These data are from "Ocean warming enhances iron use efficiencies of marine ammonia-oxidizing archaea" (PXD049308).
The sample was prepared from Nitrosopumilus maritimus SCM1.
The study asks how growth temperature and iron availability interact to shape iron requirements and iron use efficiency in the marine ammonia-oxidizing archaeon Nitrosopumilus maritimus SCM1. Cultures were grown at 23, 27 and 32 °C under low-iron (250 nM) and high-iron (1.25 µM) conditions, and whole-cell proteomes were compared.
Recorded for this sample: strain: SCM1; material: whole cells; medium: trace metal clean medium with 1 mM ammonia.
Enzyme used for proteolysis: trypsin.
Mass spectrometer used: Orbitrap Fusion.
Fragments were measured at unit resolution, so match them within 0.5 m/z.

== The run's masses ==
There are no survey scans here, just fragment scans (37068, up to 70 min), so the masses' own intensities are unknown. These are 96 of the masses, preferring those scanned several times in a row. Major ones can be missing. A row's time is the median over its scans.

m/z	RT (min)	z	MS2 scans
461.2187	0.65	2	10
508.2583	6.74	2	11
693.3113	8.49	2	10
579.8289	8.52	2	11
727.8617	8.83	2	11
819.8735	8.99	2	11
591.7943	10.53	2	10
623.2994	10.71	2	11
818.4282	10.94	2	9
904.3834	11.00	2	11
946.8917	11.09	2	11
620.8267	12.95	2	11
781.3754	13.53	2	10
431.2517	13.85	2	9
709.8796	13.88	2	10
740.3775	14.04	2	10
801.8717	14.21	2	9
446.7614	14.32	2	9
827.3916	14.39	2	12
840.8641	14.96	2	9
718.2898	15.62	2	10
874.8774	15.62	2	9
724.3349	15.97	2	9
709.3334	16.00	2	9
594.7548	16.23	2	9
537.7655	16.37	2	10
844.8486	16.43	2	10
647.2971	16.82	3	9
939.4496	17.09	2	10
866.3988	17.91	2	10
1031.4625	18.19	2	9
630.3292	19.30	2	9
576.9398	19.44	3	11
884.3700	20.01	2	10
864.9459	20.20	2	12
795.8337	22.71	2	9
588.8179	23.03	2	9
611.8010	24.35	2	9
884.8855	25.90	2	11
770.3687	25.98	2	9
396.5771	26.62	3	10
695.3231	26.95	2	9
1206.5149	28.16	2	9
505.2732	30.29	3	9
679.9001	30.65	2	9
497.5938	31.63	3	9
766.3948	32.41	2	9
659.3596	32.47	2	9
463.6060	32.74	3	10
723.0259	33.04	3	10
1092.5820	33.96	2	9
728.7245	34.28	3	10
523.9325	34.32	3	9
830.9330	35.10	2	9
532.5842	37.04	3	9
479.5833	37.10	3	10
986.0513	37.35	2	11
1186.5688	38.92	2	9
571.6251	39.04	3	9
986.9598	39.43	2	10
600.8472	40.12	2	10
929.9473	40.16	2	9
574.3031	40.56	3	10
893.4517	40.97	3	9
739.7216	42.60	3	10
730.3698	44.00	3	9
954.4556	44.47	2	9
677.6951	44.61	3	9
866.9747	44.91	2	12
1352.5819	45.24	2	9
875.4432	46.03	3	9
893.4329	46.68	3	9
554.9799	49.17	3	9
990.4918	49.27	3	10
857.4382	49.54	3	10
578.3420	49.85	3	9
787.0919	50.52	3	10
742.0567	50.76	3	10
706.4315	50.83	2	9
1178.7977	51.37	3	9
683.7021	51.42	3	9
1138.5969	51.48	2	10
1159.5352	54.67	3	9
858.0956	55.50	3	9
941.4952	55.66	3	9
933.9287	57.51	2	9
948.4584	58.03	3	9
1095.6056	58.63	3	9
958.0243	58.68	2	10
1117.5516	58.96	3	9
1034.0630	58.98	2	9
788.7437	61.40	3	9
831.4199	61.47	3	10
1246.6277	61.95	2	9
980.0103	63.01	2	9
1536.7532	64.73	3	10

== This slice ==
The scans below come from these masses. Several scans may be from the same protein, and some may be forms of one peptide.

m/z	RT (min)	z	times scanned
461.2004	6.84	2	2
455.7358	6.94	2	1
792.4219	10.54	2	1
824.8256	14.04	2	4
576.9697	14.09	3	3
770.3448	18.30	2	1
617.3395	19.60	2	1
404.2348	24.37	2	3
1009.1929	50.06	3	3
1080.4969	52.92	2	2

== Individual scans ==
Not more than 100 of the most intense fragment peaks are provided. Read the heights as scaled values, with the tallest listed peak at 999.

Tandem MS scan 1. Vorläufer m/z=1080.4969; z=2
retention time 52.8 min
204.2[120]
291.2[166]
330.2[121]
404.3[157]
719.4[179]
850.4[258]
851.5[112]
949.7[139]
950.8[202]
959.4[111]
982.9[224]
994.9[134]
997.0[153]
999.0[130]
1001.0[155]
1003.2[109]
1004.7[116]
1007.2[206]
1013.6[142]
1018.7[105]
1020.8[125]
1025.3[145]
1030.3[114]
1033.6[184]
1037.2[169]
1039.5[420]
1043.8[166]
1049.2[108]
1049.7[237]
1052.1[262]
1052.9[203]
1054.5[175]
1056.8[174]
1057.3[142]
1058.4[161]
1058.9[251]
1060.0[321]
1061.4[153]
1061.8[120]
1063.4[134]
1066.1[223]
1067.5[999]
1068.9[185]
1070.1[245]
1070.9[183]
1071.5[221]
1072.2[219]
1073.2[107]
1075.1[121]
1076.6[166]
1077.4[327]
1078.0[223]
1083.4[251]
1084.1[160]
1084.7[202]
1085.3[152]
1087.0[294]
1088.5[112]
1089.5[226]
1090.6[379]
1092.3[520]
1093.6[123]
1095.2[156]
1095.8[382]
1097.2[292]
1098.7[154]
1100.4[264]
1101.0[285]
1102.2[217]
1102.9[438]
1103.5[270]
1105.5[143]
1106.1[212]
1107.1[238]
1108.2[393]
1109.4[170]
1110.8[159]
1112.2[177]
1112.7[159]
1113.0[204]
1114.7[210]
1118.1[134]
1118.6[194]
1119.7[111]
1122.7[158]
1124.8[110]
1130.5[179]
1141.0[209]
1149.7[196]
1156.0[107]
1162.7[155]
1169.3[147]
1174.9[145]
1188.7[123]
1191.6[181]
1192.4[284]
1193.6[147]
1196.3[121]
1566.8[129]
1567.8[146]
Marked peaks: y2 +GK = 204.2 | y3 +S = 291.2 | y4 +L = 404.3 | y7 +TDV = 719.4 | y8 +M = 850.4 | y10 +QV = 1077.4 | y11 +N = 1191.6 | y14 +DEM = 1566.8 | b3 +TDL = 330.2 | b9 = 1083.4 | parent-H2O++ = 1071.5 | y8 M+1 = 851.5 | y14 M+1 = 1567.8
Proposed peptide: TDLTYDEMNQVMTDVLSGK [0.90]
Source protein: Anthranilate phosphoribosyltransferase (trpD, A9A298)

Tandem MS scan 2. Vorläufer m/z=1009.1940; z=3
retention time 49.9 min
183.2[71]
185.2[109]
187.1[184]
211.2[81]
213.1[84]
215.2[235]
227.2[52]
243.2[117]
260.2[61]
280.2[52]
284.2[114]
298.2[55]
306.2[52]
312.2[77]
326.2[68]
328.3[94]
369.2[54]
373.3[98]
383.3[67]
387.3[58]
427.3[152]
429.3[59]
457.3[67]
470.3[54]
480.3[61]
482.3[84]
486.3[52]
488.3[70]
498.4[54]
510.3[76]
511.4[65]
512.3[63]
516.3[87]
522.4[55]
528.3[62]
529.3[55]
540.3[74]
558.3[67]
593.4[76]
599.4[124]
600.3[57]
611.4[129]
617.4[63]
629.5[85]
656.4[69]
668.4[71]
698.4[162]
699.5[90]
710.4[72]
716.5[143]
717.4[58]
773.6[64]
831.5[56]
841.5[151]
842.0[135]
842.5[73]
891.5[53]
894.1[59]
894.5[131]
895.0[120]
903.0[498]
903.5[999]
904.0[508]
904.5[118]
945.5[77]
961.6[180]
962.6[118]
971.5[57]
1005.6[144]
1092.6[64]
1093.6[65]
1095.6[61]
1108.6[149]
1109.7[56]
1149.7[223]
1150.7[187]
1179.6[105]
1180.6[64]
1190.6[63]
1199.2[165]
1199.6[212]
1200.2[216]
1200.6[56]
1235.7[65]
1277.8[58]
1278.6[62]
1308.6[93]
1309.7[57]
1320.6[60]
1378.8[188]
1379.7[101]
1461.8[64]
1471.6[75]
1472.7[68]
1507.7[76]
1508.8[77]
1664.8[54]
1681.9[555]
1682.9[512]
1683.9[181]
Marked peaks: y2 +HK = 284.2 | y3 +V = 383.3 | y5 +VE = 611.4 | y6 +G = 668.4 | y7 +Y = 831.5 | y8 +N = 945.5 | y9 +Y = 1108.6 | y10 +A = 1179.6 | y11 +E = 1308.6 | y12 +Y = 1471.6 | y14 +PI = 1681.9 | y14++ = 841.5 | b2 +TL = 215.2 | b3 +L = 328.3 | b4 +E = 457.3 | b5 +T = 558.3 | b6 +A = 629.5 | y5-H2O = 593.4 | b5-H2O = 540.3 | a2 = 187.1 | a7 = 698.4 | y21++ or b22-H2O++ = 1199.2 | y9 M+1 = 1109.7 | y10 M+1 = 1180.6 | y11 M+1 = 1309.7 | y12 M+1 = 1472.7 | y14 M+1 = 1682.9
Proposed peptide: TLLETAPITFGTVPIYEAYNYGVEVHK [0.99]
Source protein: Phosphomethylpyrimidine synthase (Nmar_0543, A9A226)

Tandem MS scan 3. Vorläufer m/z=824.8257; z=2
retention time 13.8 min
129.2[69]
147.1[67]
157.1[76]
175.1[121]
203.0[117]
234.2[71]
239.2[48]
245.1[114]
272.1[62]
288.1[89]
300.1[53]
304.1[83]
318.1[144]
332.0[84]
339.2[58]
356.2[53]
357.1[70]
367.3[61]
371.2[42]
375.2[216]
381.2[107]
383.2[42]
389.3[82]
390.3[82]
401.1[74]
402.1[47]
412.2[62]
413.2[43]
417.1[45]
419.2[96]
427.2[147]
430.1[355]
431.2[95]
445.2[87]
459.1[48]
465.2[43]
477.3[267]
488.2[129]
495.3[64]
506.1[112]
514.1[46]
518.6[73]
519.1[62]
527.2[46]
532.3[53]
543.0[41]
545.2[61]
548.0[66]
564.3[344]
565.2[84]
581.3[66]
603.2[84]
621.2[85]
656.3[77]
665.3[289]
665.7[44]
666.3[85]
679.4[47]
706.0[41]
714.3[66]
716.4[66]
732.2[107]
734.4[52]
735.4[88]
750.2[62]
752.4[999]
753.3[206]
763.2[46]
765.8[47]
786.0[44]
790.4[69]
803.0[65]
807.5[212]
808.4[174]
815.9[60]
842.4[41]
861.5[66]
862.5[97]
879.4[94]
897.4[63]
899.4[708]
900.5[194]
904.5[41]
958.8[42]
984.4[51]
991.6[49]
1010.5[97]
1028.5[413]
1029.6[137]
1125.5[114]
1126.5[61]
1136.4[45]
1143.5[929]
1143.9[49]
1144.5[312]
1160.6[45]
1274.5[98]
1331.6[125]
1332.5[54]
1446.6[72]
Marked peaks: y3 +TNR = 390.3 | y4 +S = 477.3 | y5 +S = 564.3 | y6 +T = 665.3 | y7 +S = 752.4 | y8 +F = 899.4 | y9 +E = 1028.5 | y10 +D = 1143.5 | y11 +M = 1274.5 | y12 +G = 1331.6 | y13 +D = 1446.6 | b2 +SD = 203.0 | b3 +D = 318.1 | b4 +G = 375.2 | b5 +M = 506.1 | b6 +D = 621.2 | b7 +E = 750.2 | b8 +F = 897.4 | b9 +S = 984.4 | y1-H2O = 157.1 | y2-NH3 = 272.1 | y7-H2O = 734.4 | y7-NH3 = 735.4 | y9-H2O = 1010.5 | y10-H2O = 1125.5 | b3-H2O = 300.1 | b4-H2O = 357.1 | b5-H2O = 488.2 | b6-H2O = 603.2 | b7-H2O = 732.2 | b8-H2O = 879.4 | y1 or a2 = 175.1 | parent-H2O++ = 815.9 | y5 M+1 = 565.2 | y7 M+1 = 753.3 | y8 M+1 = 900.5 | y9 M+1 = 1029.6
Proposed peptide: SDDGMDEFSTSSTNR [0.99]
Source protein: Anthranilate phosphoribosyltransferase (trpD, A9A298)

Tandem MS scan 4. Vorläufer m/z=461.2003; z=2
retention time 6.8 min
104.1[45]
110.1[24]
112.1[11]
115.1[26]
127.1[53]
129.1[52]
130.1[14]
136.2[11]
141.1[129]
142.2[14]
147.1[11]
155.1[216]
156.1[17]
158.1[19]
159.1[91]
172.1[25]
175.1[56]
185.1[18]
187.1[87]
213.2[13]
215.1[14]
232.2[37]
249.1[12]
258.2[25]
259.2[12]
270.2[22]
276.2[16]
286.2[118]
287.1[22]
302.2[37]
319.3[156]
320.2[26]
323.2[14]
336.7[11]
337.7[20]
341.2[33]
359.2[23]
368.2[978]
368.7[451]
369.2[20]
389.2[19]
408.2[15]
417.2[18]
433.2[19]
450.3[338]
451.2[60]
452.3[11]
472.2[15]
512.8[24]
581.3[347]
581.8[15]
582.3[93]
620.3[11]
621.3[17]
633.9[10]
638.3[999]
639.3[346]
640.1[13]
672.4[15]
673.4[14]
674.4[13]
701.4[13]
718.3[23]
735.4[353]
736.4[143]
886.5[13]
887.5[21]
Marked peaks: y1 +R = 175.1 | y2 +G = 232.2 | y3 +S = 319.3 | y4 +M = 450.3 | y5 +M = 581.3 | y6 +G = 638.3 | y7 +P = 735.4 | y7++ = 368.2 | b2 +AD = 187.1 | b4 +PG = 341.2 | y3-NH3 = 302.2 | y7-NH3 = 718.3 | y7-H2O++ = 359.2 | a2 = 159.1 | imm(M) = 104.1 | y4 M+1 = 451.2 | y6 M+1 = 639.3 | y7 M+1 = 736.4
Proposed peptide: ADPGMMSGR [0.99]
Source protein: Large ribosomal subunit protein uL22 (rpl22, A9A5J0)

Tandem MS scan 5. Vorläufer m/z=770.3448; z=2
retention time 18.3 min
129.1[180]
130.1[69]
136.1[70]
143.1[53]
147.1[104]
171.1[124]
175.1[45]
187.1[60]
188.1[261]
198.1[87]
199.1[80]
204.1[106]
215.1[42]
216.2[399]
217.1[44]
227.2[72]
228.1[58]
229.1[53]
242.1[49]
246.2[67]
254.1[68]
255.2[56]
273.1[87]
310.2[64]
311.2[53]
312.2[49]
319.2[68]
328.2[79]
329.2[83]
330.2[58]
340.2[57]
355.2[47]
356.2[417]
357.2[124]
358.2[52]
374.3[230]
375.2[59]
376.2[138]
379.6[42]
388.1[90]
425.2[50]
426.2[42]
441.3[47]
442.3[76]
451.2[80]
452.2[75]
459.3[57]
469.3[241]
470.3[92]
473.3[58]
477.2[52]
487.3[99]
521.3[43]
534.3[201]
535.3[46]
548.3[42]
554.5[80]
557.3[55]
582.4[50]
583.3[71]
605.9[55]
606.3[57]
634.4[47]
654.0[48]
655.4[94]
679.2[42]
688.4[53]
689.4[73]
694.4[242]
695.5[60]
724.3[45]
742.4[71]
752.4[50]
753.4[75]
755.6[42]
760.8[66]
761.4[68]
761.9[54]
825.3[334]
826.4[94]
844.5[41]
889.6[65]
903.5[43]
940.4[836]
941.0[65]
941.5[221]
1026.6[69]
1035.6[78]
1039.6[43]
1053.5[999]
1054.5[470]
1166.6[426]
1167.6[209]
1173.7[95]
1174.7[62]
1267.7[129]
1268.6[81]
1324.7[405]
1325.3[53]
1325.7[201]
Marked peaks: y1 +K = 147.1 | y3 +GD = 319.2 | y4 +G = 376.2 | y5 +T = 477.2 | y6 +G = 534.3 | y7 +C[+57.0215] = 694.4 | y8 +M = 825.3 | y9 +D = 940.4 | y10 +I = 1053.5 | y11 +I = 1166.6 | y12 +T = 1267.7 | y12++ = 634.4 | y13 +G = 1324.7 | b2 +NT = 216.2 | b3 +G = 273.1 | b4 +T = 374.3 | b5 +I = 487.3 | y1-H2O = 129.1 | b2-H2O = 198.1 | b4-H2O = 356.2 | b5-H2O = 469.3 | b6-H2O = 582.4 | b6-NH3 = 583.3 | a2 = 188.1 | parent-H2O++ = 761.4 | b4 M+1 = 375.2 | y6 M+1 = 535.3 | y7 M+1 = 695.5 | y8 M+1 = 826.4 | y10 M+1 = 1054.5 | y11 M+1 = 1167.6 | y12 M+1 = 1268.6
Proposed peptide: NTGTIIDMC[+57.0215]GTGGDK [0.99]
Source protein: Anthranilate phosphoribosyltransferase (trpD, A9A298)

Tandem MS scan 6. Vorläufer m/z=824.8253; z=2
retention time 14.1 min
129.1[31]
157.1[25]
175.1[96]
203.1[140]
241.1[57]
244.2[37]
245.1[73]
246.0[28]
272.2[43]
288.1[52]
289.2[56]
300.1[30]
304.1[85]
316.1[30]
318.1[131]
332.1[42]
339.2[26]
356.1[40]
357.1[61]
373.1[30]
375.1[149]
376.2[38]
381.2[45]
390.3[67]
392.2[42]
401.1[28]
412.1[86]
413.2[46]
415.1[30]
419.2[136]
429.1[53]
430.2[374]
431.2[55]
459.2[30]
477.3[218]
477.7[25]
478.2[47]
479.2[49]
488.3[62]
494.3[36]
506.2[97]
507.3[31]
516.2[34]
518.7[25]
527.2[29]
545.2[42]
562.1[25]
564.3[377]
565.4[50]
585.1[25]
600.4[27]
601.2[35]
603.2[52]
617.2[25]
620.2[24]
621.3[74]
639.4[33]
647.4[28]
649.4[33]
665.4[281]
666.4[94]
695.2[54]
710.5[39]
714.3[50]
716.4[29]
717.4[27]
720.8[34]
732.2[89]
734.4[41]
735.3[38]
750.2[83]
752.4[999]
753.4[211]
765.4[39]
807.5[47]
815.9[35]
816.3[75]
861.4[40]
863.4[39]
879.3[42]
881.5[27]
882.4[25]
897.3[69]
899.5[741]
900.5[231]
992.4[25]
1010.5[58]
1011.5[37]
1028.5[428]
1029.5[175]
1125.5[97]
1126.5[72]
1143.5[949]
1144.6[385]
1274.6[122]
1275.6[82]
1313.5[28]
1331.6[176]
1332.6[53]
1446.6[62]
The same precursor as scan 3 and at about the same time. Shared peaks include scan 3's y6, y7, y8, y9, y10, y11, y12 and y13.
Marked peaks: y2 +NR = 289.2 | y3 +T = 390.3 | y4 +S = 477.3 | y5 +S = 564.3 | y6 +T = 665.4 | y7 +S = 752.4 | y8 +F = 899.5 | y9 +E = 1028.5 | y10 +D = 1143.5 | y11 +M = 1274.6 | y12 +G = 1331.6 | y13 +D = 1446.6 | b2 +SD = 203.1 | b3 +D = 318.1 | b4 +G = 375.1 | b5 +M = 506.2 | b6 +D = 621.3 | b7 +E = 750.2 | b8 +F = 897.3 | y2-NH3 = 272.2 | y4-H2O = 459.2 | y6-H2O = 647.4 | y7-H2O = 734.4 | y8-H2O = 881.5 | y9-H2O = 1010.5 | y10-H2O = 1125.5 | y12-H2O = 1313.5 | b3-H2O = 300.1 | b4-H2O = 357.1 | b5-H2O = 488.3 | b6-H2O = 603.2 | b7-H2O = 732.2 | b8-H2O = 879.3 | a2 or y1 = 175.1 | b4 M+1 = 376.2 | b5 M+1 = 507.3 | y5 M+1 = 565.4 | y6 M+1 = 666.4 | y7 M+1 = 753.4 | y8 M+1 = 900.5 | y9 M+1 = 1029.5 | y10 M+1 = 1144.6 | y11 M+1 = 1275.6 | y12 M+1 = 1332.6
Proposed peptide: SDDGMDEFSTSSTNR [0.99]
Source protein: Anthranilate phosphoribosyltransferase (trpD, A9A298)

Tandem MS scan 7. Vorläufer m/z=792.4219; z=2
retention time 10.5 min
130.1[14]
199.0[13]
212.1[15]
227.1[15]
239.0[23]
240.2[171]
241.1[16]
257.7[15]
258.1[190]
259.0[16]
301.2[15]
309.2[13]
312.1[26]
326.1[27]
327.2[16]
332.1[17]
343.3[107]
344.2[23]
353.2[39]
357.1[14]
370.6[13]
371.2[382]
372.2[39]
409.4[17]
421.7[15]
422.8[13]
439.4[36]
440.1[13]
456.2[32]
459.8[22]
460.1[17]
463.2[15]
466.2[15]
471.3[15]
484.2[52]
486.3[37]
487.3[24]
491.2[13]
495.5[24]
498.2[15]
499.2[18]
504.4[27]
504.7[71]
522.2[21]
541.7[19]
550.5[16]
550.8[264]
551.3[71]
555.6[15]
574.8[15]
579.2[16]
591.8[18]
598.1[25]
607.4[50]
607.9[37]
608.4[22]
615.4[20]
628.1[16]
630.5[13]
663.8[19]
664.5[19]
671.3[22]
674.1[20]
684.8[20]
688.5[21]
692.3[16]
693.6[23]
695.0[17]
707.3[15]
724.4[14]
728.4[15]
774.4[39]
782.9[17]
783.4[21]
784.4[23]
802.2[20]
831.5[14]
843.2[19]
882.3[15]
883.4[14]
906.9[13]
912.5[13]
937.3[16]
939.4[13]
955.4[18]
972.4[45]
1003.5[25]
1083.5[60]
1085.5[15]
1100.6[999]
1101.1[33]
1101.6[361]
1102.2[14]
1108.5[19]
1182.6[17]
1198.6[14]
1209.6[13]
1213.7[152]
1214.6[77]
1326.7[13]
Marked peaks: y3 +PQK = 372.2 | y5 +C[+57.0215]R = 688.5 | y8 +SNN = 1003.5 | y9 +P = 1100.6 | y9++ = 550.8 | y10 +I = 1213.7 | b3 +GSI = 258.1 | b4 +I = 371.2 | b5 +I = 484.2 | y5-NH3 = 671.3 | y6-H2O = 784.4 | y9-NH3 = 1083.5 | b3-H2O = 240.2 | b4-H2O = 353.2 | a4 = 343.3 | a5 = 456.2 | parent-H2O++ = 783.4 | y10 M+1 = 1214.6
Proposed peptide: GSIIIPSNNC[+57.0215]RPQK [0.99]
Source protein: Phosphomethylpyrimidine synthase (Nmar_0543, A9A226)

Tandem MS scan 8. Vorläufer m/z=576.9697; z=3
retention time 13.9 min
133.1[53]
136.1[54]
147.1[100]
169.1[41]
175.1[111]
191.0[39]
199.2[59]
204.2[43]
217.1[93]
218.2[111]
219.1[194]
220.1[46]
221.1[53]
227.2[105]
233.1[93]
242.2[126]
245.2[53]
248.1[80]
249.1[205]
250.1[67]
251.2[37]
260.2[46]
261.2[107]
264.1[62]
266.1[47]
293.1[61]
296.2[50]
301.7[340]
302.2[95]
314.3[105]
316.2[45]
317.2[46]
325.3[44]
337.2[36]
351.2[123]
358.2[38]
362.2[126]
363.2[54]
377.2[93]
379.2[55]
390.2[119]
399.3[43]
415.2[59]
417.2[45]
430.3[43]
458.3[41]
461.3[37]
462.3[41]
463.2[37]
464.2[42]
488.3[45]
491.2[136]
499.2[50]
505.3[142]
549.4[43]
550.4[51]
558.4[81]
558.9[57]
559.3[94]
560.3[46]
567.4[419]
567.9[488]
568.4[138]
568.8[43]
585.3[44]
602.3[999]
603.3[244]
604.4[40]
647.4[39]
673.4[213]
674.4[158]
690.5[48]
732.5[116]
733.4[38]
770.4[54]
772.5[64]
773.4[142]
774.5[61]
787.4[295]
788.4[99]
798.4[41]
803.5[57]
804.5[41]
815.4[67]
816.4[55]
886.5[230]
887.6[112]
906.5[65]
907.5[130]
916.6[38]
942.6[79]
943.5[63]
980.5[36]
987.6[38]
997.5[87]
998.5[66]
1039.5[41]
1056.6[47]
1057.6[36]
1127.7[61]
Marked peaks: y1 +R = 175.1 | y3 +SD = 377.2 | y4 +Q = 505.3 | y5 +P = 602.3 | y5++ = 301.7 | y6 +A = 673.4 | y7 +N = 787.4 | y9 +PL = 997.5 | b2 +IK = 242.2 | b6 = 732.5 | b7++ +P = 415.2 | b8 +L = 942.6 | b9 +N = 1056.6 | b10 +A = 1127.7 | y4-NH3 = 488.3 | imm(Y) = 136.1 | y5 M+1 = 603.3 | b6 M+1 = 733.4 | y7 M+1 = 788.4 | y9 M+1 = 998.5 | b9 M+1 = 1057.6
Proposed peptide: IKPYETPLNAPQSDR [0.99]
Source protein: Uncharacterized protein (Nmar_1355, A9A2L2)

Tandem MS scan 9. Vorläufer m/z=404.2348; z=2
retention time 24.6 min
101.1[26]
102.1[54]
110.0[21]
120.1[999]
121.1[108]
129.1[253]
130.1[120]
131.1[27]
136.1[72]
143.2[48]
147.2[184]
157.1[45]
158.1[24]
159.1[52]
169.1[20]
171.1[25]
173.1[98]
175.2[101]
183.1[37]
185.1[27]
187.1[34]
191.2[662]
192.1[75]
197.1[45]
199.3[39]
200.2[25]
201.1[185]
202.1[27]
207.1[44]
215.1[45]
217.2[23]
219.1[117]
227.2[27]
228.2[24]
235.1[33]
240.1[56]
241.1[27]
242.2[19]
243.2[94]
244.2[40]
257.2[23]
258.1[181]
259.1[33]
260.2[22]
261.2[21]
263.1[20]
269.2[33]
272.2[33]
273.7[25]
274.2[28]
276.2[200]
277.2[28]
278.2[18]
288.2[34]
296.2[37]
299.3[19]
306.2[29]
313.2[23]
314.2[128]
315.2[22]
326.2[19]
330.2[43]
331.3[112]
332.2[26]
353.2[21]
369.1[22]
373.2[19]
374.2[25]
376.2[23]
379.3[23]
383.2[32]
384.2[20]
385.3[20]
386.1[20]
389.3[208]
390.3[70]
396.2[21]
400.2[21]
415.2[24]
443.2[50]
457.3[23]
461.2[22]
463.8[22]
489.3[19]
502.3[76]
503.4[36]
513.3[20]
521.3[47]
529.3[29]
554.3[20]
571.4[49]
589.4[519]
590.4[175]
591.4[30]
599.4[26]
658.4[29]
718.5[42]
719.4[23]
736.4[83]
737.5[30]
Marked peaks: y1 +K = 147.2 | y2 +E = 276.2 | y3 +L = 389.3 | y4 +L = 502.3 | y5 +S = 589.4 | y6 +F = 736.4 | b2 +AF = 219.1 | b3 +S = 306.2 | y1-H2O = 129.1 | y2-H2O = 258.1 | y5-H2O = 571.4 | y6-H2O = 718.5 | b2-H2O = 201.1 | b3-H2O = 288.2 | a2 = 191.2 | imm(F) = 120.1 | y3 M+1 = 390.3 | y5 M+1 = 590.4 | y6 M+1 = 737.5
Proposed peptide: AFSLLEK [0.99]
Source protein: Anthranilate phosphoribosyltransferase (trpD, A9A298)

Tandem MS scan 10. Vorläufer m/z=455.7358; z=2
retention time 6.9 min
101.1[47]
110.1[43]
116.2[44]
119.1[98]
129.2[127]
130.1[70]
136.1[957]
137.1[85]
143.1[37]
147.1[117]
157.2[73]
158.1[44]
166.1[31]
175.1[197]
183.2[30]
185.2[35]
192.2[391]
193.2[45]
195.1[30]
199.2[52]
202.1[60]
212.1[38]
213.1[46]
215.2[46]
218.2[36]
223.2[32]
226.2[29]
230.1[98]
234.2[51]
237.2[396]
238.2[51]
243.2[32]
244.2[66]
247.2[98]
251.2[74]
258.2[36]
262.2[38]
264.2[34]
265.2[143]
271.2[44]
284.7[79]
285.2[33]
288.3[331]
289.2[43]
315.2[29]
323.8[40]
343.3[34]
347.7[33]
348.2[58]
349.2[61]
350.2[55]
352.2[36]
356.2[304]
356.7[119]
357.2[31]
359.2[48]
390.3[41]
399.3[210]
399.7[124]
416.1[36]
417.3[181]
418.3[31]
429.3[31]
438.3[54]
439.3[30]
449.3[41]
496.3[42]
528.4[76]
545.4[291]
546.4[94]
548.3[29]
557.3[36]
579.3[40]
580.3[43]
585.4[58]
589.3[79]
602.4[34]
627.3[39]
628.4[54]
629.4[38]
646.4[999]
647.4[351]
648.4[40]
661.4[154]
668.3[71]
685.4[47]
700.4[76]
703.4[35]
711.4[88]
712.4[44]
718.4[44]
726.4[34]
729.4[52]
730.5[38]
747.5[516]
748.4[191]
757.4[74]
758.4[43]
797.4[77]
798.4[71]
Marked peaks: y1 +R = 175.1 | y2 +L = 288.3 | y3 +E = 417.3 | y4 +Q = 545.4 | y5 +T = 646.4 | y6 +T = 747.5 | b2 +YT = 265.2 | y1-H2O = 157.2 | y2-NH3 = 271.2 | y3-H2O = 399.3 | y4-NH3 = 528.4 | y5-H2O = 628.4 | y6-H2O = 729.4 | b2-H2O = 247.2 | b3-H2O = 348.2 | b6-H2O = 718.4 | a2 = 237.2 | y3 M+1 = 418.3 | y4 M+1 = 546.4 | y5 M+1 = 647.4 | y6 M+1 = 748.4
Proposed peptide: YTTQELR [0.99]
Source protein: Uncharacterized protein (Nmar_1355, A9A2L2)

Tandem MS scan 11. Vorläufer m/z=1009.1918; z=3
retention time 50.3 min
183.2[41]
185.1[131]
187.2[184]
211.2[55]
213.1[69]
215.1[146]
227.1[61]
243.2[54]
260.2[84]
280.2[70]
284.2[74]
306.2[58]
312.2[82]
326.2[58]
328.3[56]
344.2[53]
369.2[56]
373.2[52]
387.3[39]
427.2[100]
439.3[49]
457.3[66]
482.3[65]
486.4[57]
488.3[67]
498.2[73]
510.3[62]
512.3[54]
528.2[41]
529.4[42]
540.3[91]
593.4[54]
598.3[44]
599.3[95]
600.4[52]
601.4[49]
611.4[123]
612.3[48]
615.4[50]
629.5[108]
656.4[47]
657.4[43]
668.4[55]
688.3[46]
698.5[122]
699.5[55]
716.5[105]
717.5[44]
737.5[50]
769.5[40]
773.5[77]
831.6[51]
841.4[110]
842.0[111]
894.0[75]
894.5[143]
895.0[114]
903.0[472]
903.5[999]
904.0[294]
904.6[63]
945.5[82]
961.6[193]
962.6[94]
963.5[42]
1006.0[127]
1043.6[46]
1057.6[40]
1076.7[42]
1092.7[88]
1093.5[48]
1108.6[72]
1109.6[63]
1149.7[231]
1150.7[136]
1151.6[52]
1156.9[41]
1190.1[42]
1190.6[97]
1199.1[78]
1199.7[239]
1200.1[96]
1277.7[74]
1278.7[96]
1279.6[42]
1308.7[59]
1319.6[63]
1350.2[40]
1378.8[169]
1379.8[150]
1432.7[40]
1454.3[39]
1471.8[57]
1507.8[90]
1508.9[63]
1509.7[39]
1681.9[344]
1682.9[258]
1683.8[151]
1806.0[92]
The same precursor as scan 2 and at about the same time. Shared peaks include scan 2's y6, y7, y8, y9, y11, y12, y14 and y14++.
Marked peaks: y2 +HK = 284.2 | y4 +EV = 512.3 | y5 +V = 611.4 | y6 +G = 668.4 | y7 +Y = 831.6 | y8 +N = 945.5 | y9 +Y = 1108.6 | y11 +EA = 1308.7 | y12 +Y = 1471.8 | y14 +PI = 1681.9 | y14++ = 841.4 | y18++ = 1043.6 | b2 +TL = 215.1 | b3 +L = 328.3 | b4 +E = 457.3 | b6 +TA = 629.5 | y5-H2O = 593.4 | b4-H2O = 439.3 | b5-H2O = 540.3 | a2 = 187.2 | a7 = 698.5 | y21-NH3++ or y21-H2O++ = 1190.6 | y5 M+1 = 612.3 | y9 M+1 = 1109.6 | y14 M+1 = 1682.9
Proposed peptide: TLLETAPITFGTVPIYEAYNYGVEVHK [0.99]
Source protein: Phosphomethylpyrimidine synthase (Nmar_0543, A9A226)

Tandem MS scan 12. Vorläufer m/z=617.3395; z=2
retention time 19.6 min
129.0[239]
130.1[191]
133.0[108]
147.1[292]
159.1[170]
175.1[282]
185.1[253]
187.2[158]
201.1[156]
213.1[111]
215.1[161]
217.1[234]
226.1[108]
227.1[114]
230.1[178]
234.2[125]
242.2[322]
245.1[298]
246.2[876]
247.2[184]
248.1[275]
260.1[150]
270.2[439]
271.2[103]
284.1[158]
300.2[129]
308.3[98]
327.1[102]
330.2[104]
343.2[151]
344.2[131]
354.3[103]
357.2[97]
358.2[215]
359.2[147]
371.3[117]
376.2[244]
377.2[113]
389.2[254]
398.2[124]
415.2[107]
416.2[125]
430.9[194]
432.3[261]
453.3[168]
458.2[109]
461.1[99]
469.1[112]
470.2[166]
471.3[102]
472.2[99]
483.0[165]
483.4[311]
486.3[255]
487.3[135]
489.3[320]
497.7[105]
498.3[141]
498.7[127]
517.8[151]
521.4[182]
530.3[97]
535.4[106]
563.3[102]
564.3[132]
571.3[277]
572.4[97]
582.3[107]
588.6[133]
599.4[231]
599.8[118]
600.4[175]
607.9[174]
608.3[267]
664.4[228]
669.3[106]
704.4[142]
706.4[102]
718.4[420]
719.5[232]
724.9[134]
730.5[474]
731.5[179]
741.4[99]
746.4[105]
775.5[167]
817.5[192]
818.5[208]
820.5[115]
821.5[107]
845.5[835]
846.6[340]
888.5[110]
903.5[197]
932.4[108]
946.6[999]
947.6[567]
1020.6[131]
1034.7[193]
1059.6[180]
Marked peaks: y2 +TK = 248.1 | y3 +Q = 376.2 | y4 +I = 489.3 | y6 +IQ = 730.5 | y7 +D = 845.5 | y8 +T = 946.6 | y9 +L = 1059.6 | b2 +SS = 175.1 | b4 +LT = 389.2 | y3-H2O = 358.2 | b3-H2O = 270.2 | b4-H2O = 371.3 | b5-H2O = 486.3 | a2 or y1 = 147.1 | y5-H2O or b6-H2O = 599.4 | parent-H2O++ = 608.3 | y6 M+1 = 731.5 | y7 M+1 = 846.6 | y8 M+1 = 947.6
Proposed peptide: SSLTDIQIQTK [0.99]
Source protein: Anthranilate phosphoribosyltransferase (trpD, A9A298)

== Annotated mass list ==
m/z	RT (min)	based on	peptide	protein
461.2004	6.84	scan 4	ADPGMMSGR	rpl22
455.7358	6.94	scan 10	YTTQELR	Uncharacterized protein (A9A2L2)
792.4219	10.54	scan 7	GSIIIPSNNC[+57.0215]RPQK	Phosphomethylpyrimidine synthase (A9A226)
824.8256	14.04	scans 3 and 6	SDDGMDEFSTSSTNR	trpD
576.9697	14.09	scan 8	IKPYETPLNAPQSDR	Uncharacterized protein (A9A2L2)
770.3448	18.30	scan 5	NTGTIIDMC[+57.0215]GTGGDK	trpD
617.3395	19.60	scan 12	SSLTDIQIQTK	trpD
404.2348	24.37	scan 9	AFSLLEK	trpD
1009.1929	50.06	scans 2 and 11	TLLETAPITFGTVPIYEAYNYGVEVHK	Phosphomethylpyrimidine synthase (A9A226)
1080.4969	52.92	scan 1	TDLTYDEMNQVMTDVLSGK	trpD

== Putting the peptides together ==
- Scans 1, 3, 5, 6, 9 and 12: 5 peptides of Anthranilate phosphoribosyltransferase (trpD, A9A298). These scans cover residues 13-31, 72-86, 221-235, 259-269 and 325-331 of its 348 residues.
- Scans 2, 7 and 11: 2 peptides of Phosphomethylpyrimidine synthase (Nmar_0543, A9A226). These scans cover residues 38-51 and 111-137 of its 442 residues.
- Scans 8 and 10: 2 peptides of Uncharacterized protein (Nmar_1355, A9A2L2). These scans cover residues 48-62 and 140-146 of its 228 residues.